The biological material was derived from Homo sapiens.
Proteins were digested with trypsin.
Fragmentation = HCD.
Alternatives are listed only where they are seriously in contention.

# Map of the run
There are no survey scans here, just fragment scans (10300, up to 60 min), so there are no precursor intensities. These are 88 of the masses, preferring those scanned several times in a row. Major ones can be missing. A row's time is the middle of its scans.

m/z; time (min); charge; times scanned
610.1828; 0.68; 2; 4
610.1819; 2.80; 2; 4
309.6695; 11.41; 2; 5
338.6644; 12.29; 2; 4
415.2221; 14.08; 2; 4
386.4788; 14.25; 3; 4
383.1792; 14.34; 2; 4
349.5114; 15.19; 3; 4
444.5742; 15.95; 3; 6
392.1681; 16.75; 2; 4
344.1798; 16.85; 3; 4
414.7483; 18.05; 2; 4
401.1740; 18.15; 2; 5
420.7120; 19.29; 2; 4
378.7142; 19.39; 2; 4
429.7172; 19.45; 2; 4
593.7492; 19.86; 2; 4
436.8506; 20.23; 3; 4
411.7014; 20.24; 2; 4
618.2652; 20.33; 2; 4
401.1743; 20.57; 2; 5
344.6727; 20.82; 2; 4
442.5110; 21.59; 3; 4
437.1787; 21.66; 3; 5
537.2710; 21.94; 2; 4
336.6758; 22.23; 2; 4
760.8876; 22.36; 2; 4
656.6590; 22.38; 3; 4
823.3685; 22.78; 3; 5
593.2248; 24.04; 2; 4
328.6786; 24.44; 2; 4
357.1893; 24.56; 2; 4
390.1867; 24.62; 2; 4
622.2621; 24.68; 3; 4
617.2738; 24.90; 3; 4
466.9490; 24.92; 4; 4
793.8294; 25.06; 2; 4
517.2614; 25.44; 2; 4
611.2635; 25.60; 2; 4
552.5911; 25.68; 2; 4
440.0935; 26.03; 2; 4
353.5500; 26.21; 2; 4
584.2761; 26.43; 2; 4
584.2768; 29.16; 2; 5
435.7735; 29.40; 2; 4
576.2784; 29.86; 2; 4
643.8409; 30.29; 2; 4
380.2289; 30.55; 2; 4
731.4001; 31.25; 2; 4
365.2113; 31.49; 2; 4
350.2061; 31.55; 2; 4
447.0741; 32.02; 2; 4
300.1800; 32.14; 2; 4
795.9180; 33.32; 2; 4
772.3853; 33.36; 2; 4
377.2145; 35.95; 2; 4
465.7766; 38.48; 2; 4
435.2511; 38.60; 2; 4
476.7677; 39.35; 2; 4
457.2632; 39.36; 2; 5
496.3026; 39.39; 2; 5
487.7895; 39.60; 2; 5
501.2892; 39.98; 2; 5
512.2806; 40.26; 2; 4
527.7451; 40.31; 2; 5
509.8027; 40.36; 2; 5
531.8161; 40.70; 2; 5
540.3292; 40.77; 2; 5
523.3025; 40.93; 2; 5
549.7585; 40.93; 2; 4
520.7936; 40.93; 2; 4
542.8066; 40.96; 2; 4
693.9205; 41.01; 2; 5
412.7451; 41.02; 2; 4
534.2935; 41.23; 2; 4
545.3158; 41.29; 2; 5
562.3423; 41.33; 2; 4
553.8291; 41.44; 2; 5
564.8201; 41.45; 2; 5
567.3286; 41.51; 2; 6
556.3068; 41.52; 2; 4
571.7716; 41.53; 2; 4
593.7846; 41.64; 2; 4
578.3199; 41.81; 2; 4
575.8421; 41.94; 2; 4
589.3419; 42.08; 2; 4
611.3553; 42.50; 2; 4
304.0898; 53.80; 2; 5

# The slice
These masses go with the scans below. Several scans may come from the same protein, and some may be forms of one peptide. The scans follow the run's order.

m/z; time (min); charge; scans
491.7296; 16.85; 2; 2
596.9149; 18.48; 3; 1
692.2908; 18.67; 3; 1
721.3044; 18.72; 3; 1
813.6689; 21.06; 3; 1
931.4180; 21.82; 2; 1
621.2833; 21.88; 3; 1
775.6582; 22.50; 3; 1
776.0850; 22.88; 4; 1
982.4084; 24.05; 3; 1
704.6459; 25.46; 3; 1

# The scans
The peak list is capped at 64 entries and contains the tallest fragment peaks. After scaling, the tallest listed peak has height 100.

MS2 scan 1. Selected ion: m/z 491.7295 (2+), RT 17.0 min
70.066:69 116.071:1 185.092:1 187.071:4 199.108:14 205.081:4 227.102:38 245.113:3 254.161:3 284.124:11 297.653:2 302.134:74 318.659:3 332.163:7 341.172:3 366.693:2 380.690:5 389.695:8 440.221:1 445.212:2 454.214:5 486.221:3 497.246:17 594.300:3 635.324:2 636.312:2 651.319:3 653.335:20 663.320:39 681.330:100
Annotated peaks: 205.081 (y2 +EG); 302.134 (y3 +P); 486.221 (y5 +PS); 254.161 (b2 +RP); 497.246 (b5 +GGE); 594.300 (b6 +P); 297.653 (b6 2+); 681.330 (b7 +S); 341.172 (b7 2+); 389.695 (b8 2+ +P); 454.214 (b9 2+ +E); 187.071 (y2-H2O); 284.124 (y3-H2O); 663.320 (b7-H2O); 332.163 (b7-H2O 2+); 380.690 (b8-H2O 2+); 445.212 (b9-H2O 2+); 653.335 (a7); 185.092 (internal PS); 199.108 (internal EP-CO); 227.102 (internal EP); 70.066 (imm(P))
Suggested sequence: RPGGEPSPEG
Estimated confidence: 0.99
Source protein: Fibronectin (FN1, P02751)

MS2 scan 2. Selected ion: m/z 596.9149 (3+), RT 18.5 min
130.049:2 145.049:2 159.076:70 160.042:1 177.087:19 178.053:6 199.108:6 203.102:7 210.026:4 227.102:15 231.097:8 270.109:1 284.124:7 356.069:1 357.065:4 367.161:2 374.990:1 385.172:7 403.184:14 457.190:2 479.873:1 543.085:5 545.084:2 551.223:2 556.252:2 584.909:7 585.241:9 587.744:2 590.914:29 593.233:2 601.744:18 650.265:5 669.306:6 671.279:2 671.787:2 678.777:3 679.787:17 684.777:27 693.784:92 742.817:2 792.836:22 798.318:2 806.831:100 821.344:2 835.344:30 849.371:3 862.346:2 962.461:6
Annotated peaks: 177.087 (y2 +GT); 403.184 (y4 +PE); 862.346 (b6); 601.744 (b10 2+); 650.265 (b11 2+ +P); 693.784 (b12 2+ +S); 806.831 (b14 2+ +PE); 835.344 (b15 2+ +G); 159.076 (y2-H2O); 385.172 (y4-H2O); 593.233 (b10-NH3 2+); 684.777 (b12-H2O 2+); 798.318 (b14-NH3 2+); 590.914 (parent-H2O 3+); 199.108 (internal EP-CO); 227.102 (internal EP); 284.124 (internal GEP)
Suggested sequence: C[Carbamidomethyl]DNC[Carbamidomethyl]RRPGGEPSPEGT
Estimated confidence: 0.90
Source protein: Fibronectin (FN1, P02751)

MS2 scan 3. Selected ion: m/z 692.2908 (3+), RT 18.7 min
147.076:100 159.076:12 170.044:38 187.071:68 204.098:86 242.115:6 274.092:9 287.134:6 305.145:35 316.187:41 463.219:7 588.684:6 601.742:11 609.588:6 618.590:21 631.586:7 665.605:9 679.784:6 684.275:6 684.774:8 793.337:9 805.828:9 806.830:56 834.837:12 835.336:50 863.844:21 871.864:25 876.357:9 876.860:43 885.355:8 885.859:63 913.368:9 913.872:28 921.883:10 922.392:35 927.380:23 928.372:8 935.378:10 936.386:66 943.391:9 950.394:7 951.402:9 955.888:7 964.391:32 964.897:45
Compared with scan 2, this peptide measures about 286.13 Da heavier. Shared peaks include scan 2's b10 2+, b14 2+ and b15 2+. Shifted by that mass: that scan's y2 to 463.219 (y5 here).
Annotated peaks: 147.076 (y1 +Q); 204.098 (y2 +G); 305.145 (y3 +T); 463.219 (y5 +GT); 601.742 (b10 2+); 806.830 (b14 2+); 835.336 (b15 2+ +G); 885.859 (b16 2+ +T); 936.386 (b17 2+ +T); 964.897 (b18 2+ +G); 187.071 (y2-NH3); 287.134 (y3-H2O); 684.774 (b12-H2O 2+); 876.860 (b16-H2O 2+); 927.380 (b17-H2O 2+); 955.888 (b18-H2O 2+); 159.076 (internal GT)
Suggested sequence: C[Carbamidomethyl]DNC[Carbamidomethyl]RRPGGEPSPEGTTGQ
Estimated confidence: 0.90
Source protein: Fibronectin (FN1, P02751)

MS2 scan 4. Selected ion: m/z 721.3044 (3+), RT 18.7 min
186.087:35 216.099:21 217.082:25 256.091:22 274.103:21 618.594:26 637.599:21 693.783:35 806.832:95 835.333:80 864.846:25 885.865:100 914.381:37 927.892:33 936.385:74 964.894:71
Against scan 3, this peptide measures about 87.04 Da heavier. The peaks in common include that scan's b14 2+, b15 2+, b16 2+, b17 2+ and b18 2+.
Annotated peaks: 693.783 (b12 2+); 806.832 (b14 2+ +PE); 835.333 (b15 2+ +G); 885.865 (b16 2+ +T); 936.385 (b17 2+ +T); 964.894 (b18 2+ +G); 216.099 (y2-H2O); 217.082 (y2-NH3); 274.103 (y3-NH3); 186.087 (internal GQ)
Suggested sequence: C[Carbamidomethyl]DNC[Carbamidomethyl]RRPGGEPSPEGTTGQS
Estimated confidence: 0.90
Source protein: Fibronectin (FN1, P02751)

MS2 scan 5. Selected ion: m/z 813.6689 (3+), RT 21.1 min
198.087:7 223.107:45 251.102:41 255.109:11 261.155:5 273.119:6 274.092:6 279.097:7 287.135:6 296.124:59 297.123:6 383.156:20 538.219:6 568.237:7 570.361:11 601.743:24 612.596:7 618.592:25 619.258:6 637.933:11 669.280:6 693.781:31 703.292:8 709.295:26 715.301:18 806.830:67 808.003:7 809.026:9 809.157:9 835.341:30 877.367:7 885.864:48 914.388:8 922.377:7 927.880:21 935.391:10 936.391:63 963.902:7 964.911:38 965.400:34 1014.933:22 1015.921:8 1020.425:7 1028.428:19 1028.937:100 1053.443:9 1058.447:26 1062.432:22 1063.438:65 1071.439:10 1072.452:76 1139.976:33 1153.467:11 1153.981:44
Against scan 4, the neutral mass is about 277.09 Da heavier. Shared peaks include scan 4's b12 2+, b14 2+, b15 2+, b16 2+, b17 2+ and b18 2+.
Annotated peaks: 296.124 (y2 +YN); 383.156 (y3 +S); 568.237 (y5 +GQ); 669.280 (y6 +T); 1053.443 (y10); 1139.976 (y21 2+); 601.743 (b10 2+); 693.781 (b12 2+ +PS); 806.830 (b14 2+ +PE); 835.341 (b15 2+ +G); 885.864 (b16 2+ +T); 936.391 (b17 2+ +T); 964.911 (b18 2+ +G); 1028.937 (b19 2+ +Q); 1072.452 (b20 2+ +S); 1153.981 (b21 2+ +Y); 279.097 (y2-NH3); 877.367 (b16-NH3 2+); 927.880 (b17-NH3 2+); 1020.425 (b19-NH3 2+); 1063.438 (b20-H2O 2+); 808.003 (parent-NH3 3+); 223.107 (internal SY-CO); 251.102 (internal SY); 255.109 (internal GQS-H2O); 273.119 (internal GQS); 287.135 (internal TGQ)
Suggested sequence: C[Carbamidomethyl]DNC[Carbamidomethyl]RRPGGEPSPEGTTGQSYN
Estimated confidence: 0.99
Source protein: Fibronectin (FN1, P02751)

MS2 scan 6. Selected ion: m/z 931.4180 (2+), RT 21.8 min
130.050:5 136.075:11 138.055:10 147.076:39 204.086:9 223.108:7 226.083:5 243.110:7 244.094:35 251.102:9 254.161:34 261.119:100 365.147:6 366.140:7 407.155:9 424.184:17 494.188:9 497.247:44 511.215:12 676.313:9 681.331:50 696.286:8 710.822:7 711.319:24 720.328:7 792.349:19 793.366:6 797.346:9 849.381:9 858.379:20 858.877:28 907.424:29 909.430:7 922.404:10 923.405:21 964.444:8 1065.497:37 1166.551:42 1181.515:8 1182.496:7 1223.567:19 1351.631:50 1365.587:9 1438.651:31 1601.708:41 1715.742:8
Relative to scan 1, this peptide measures about 879.38 Da heavier. The peaks in common include scan 1's b2, b5 and b7. Shifted by that mass: that scan's y3 to 1181.515 (y11 here), y5 to 1365.587 (y13 here).
Annotated peaks: 147.076 (y1 +Q); 261.119 (y2 +N); 424.184 (y3 +Y); 511.215 (y4 +S); 696.286 (y6 +GQ); 797.346 (y7 +T); 1181.515 (y11); 1365.587 (y13 +PS); 254.161 (b2 +RP); 497.247 (b5 +GGE); 681.331 (b7 +PS); 907.424 (b9 +PE); 964.444 (b10 +G); 1065.497 (b11 +T); 1166.551 (b12 +T); 1223.567 (b13 +G); 1351.631 (b14 +Q); 676.313 (b14 2+); 1438.651 (b15 +S); 1601.708 (b16 +Y); 1715.742 (b17 +N); 858.379 (b17 2+); 130.050 (y1-NH3); 243.110 (y2-H2O); 244.094 (y2-NH3); 407.155 (y3-NH3); 494.188 (y4-NH3); 710.822 (b15-H2O 2+); 711.319 (b15-NH3 2+); 792.349 (b16-H2O 2+); 849.381 (b17-H2O 2+); 922.404 (parent-H2O 2+); 223.108 (internal SY-CO); 251.102 (internal SY); 365.147 (internal SYN); 136.075 (imm(Y)); 858.877 (b17 2+ isotope)
Suggested sequence: RPGGEPSPEGTTGQSYNQ
Estimated confidence: 0.99
Source protein: Fibronectin (FN1, P02751)

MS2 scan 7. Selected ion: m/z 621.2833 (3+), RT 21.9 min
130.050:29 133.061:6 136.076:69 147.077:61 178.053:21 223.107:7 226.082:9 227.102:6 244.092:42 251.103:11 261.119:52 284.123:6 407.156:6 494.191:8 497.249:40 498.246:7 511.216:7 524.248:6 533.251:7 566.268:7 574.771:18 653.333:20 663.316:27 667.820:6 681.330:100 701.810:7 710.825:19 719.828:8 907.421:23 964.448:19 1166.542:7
Same neutral mass as scan 6, at another charge and at about the same time. The peaks in common include scan 6's b5, b7, b9, b10, b12, y1, y2 and y4.
Annotated peaks: 147.077 (y1 +Q); 261.119 (y2 +N); 511.216 (y4 +SY); 497.249 (b5); 681.330 (b7 +PS); 907.421 (b9 +PE); 964.448 (b10 +G); 533.251 (b11 2+ +T); 1166.542 (b12 +T); 719.828 (b15 2+ +GQS); 130.050 (y1-NH3); 244.092 (y2-NH3); 407.156 (y3-NH3); 494.191 (y4-NH3); 663.316 (b7-H2O); 524.248 (b11-H2O 2+); 574.771 (b12-H2O 2+); 710.825 (b15-H2O 2+); 653.333 (a7); 223.107 (internal SY-CO); 227.102 (internal EP); 251.103 (internal SY); 284.123 (internal GEP); 136.076 (imm(Y))
Suggested sequence: RPGGEPSPEGTTGQSYNQ
Estimated confidence: 0.99
Source protein: Fibronectin (FN1, P02751)

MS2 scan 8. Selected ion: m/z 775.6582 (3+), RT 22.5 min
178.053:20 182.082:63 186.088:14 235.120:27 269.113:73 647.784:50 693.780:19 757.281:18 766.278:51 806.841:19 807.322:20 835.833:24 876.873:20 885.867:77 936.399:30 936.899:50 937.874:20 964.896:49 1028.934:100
Compared with scan 5, the neutral mass is about 114.03 Da lighter. Shared peaks include scan 5's b12 2+, b14 2+, b16 2+, b17 2+, b18 2+ and b19 2+.
Annotated peaks: 182.082 (y1 +Y); 269.113 (y2 +S); 693.780 (b12 2+); 806.841 (b14 2+ +PE); 885.867 (b16 2+ +GT); 936.399 (b17 2+ +T); 964.896 (b18 2+ +G); 1028.934 (b19 2+ +Q); 876.873 (b16-H2O 2+); 186.088 (internal GQ); 936.899 (b17 2+ isotope)
Suggested sequence: C[Carbamidomethyl]DNC[Carbamidomethyl]RRPGGEPSPEGTTGQSY
Estimated confidence: 0.90
Source protein: Fibronectin (FN1, P02751)

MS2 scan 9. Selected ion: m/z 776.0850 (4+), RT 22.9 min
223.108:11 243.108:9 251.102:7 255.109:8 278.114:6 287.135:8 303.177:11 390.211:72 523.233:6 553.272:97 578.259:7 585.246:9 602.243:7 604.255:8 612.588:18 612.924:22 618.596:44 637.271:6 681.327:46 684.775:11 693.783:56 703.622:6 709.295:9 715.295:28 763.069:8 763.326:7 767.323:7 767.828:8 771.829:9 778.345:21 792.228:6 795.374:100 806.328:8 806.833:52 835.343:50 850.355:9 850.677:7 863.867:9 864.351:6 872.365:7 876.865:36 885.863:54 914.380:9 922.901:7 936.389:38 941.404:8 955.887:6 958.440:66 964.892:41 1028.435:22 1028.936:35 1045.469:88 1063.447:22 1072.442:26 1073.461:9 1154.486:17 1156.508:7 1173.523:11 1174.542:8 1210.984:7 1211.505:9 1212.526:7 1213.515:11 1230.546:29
Against scan 5, the neutral mass is about 662.33 Da heavier. Recurring here: scan 5's b12 2+, b14 2+, b15 2+, b16 2+, b17 2+, b18 2+, b19 2+ and b20 2+. Shifted by that mass: that scan's y2 to 958.440 (y7 here), y3 to 1045.469 (y8 here), y5 to 1230.546 (y10 here).
Annotated peaks: 303.177 (y2 +QR); 390.211 (y3 +S); 553.272 (y4 +Y); 681.327 (y5 +Q); 795.374 (y6 +N); 958.440 (y7 +Y); 1045.469 (y8 +S); 523.233 (y8 2+); 1173.523 (y9 +Q); 1230.546 (y10 +G); 693.783 (b12 2+); 806.833 (b14 2+ +PE); 835.343 (b15 2+ +G); 885.863 (b16 2+ +T); 936.389 (b17 2+ +T); 964.892 (b18 2+ +G); 1028.936 (b19 2+ +Q); 1072.442 (b20 2+ +S); 715.295 (b20 3+); 1210.984 (b22 2+ +YN); 850.355 (b23 3+ +Q); 778.345 (y6-NH3); 941.404 (y7-NH3); 1028.435 (y8-NH3); 1156.508 (y9-NH3); 578.259 (y9-H2O 2+); 1212.526 (y10-H2O); 1213.515 (y10-NH3); 684.775 (b12-H2O 2+); 876.865 (b16-H2O 2+); 955.887 (b18-H2O 2+); 1063.447 (b20-H2O 2+); 771.829 (parent-NH3 4+); 223.108 (internal SY-CO); 243.108 (internal NQ); 251.102 (internal SY); 278.114 (internal YN); 287.135 (internal TGQ)
Suggested sequence: C[Carbamidomethyl]DNC[Carbamidomethyl]RRPGGEPSPEGTTGQSYNQYSQR
Estimated confidence: 0.99
Source protein: Fibronectin (FN1, P02751)

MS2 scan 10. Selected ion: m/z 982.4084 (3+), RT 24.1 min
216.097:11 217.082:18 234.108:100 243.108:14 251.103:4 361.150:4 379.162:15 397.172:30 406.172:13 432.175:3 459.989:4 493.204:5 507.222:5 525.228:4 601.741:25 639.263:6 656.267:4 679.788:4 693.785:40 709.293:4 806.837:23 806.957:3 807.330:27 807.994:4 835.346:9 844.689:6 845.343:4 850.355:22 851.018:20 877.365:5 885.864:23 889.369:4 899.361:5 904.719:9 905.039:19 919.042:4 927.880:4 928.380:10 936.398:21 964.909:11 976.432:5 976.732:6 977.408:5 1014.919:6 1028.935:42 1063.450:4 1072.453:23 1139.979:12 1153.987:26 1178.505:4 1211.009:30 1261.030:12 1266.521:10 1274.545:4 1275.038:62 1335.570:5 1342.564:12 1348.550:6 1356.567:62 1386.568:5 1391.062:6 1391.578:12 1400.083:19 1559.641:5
Compared with scan 9, this peptide measures about 156.11 Da lighter. The peaks in common include that scan's b14 2+, b15 2+, b16 2+, b17 2+, b18 2+, b19 2+, b20 2+ and b22 2+. Shifted by that mass: scan 9's y3 to 234.108 (y2 here), y4 to 397.172 (y3 here), y5 to 525.228 (y4 here), y6 to 639.263 (y5 here), y8 to 889.369 (y7 here).
Annotated peaks: 234.108 (y2 +SQ); 397.172 (y3 +Y); 525.228 (y4 +Q); 639.263 (y5 +N); 889.369 (y7 +SY); 1559.641 (y14); 1335.570 (y24 2+); 601.741 (b10 2+); 1386.568 (b12 +PS); 693.785 (b12 2+); 806.837 (b14 2+ +PE); 835.346 (b15 2+ +G); 885.864 (b16 2+ +T); 936.398 (b17 2+ +T); 964.909 (b18 2+ +G); 1028.935 (b19 2+ +Q); 1072.453 (b20 2+ +S); 1153.987 (b21 2+ +Y); 1211.009 (b22 2+ +N); 1275.038 (b23 2+ +Q); 1356.567 (b24 2+ +Y); 1400.083 (b25 2+ +S); 216.097 (y2-H2O); 217.082 (y2-NH3); 379.162 (y3-H2O); 507.222 (y4-H2O); 877.365 (b16-NH3 2+); 927.880 (b17-NH3 2+); 1063.450 (b20-H2O 2+); 1266.521 (b23-NH3 2+); 1391.062 (b25-H2O 2+); 1391.578 (b25-NH3 2+); 976.732 (parent-NH3 3+); 243.108 (internal NQ); 251.103 (internal SY); 406.172 (internal YNQ); 493.204 (internal QSYN)
Suggested sequence: C[Carbamidomethyl]DNC[Carbamidomethyl]RRPGGEPSPEGTTGQSYNQYSQ
Estimated confidence: 0.99
Source protein: Fibronectin (FN1, P02751)

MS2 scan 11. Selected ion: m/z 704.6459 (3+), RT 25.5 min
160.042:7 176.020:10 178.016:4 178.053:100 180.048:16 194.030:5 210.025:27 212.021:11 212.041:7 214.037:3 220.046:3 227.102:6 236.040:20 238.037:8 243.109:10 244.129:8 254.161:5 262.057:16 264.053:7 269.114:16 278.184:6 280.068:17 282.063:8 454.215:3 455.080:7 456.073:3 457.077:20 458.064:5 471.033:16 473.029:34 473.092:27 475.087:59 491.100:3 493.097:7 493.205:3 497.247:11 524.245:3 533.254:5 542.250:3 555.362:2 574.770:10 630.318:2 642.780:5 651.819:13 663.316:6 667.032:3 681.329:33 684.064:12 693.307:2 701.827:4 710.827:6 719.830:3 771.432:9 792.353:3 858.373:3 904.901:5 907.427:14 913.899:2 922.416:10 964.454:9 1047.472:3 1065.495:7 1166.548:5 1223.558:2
Relative to scan 7, this peptide measures about 250.09 Da heavier. Shared peaks include scan 7's b5, b7, b9, b10, b11 2+, b12 and b15 2+.
Annotated peaks: 269.114 (y2 +YS); 254.161 (b2 +RP); 497.247 (b5 +GGE); 681.329 (b7 +PS); 907.427 (b9 +PE); 454.215 (b9 2+); 964.454 (b10 +G); 1065.495 (b11 +T); 533.254 (b11 2+); 1166.548 (b12 +T); 1223.558 (b13 +G); 719.830 (b15 2+ +QS); 858.373 (b17 2+ +YN); 922.416 (b18 2+ +Q); 493.205 (y4-H2O); 663.316 (b7-H2O); 1047.472 (b11-H2O); 524.245 (b11-H2O 2+); 574.770 (b12-H2O 2+); 710.827 (b15-H2O 2+); 792.353 (b16-H2O 2+); 913.899 (b18-NH3 2+)
Suggested sequence: RPGGEPSPEGTTGQSYNQYS
Estimated confidence: 0.99
Source protein: Fibronectin (FN1, P02751)

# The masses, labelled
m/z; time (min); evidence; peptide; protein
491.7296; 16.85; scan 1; RPGGEPSPEG; FN1
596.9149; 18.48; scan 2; C[Carbamidomethyl]DNC[Carbamidomethyl]RRPGGEPSPEGT; FN1
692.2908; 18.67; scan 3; C[Carbamidomethyl]DNC[Carbamidomethyl]RRPGGEPSPEGTTGQ; FN1
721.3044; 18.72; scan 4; C[Carbamidomethyl]DNC[Carbamidomethyl]RRPGGEPSPEGTTGQS; FN1
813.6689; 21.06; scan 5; C[Carbamidomethyl]DNC[Carbamidomethyl]RRPGGEPSPEGTTGQSYN; FN1
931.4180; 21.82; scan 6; RPGGEPSPEGTTGQSYNQ; FN1
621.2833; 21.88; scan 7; RPGGEPSPEGTTGQSYNQ; FN1
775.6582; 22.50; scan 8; C[Carbamidomethyl]DNC[Carbamidomethyl]RRPGGEPSPEGTTGQSY; FN1
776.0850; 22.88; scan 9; C[Carbamidomethyl]DNC[Carbamidomethyl]RRPGGEPSPEGTTGQSYNQYSQR; FN1
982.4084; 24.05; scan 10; C[Carbamidomethyl]DNC[Carbamidomethyl]RRPGGEPSPEGTTGQSYNQYSQ; FN1
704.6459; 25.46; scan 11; RPGGEPSPEGTTGQSYNQYS; FN1

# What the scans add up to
- Scans 1, 2, 3, 4, 5, 6, 7, 8, 9, 10 and 11: 10 peptides of Fibronectin (FN1, P02751). These scans cover residues 2421-2447 of its 2477 residues.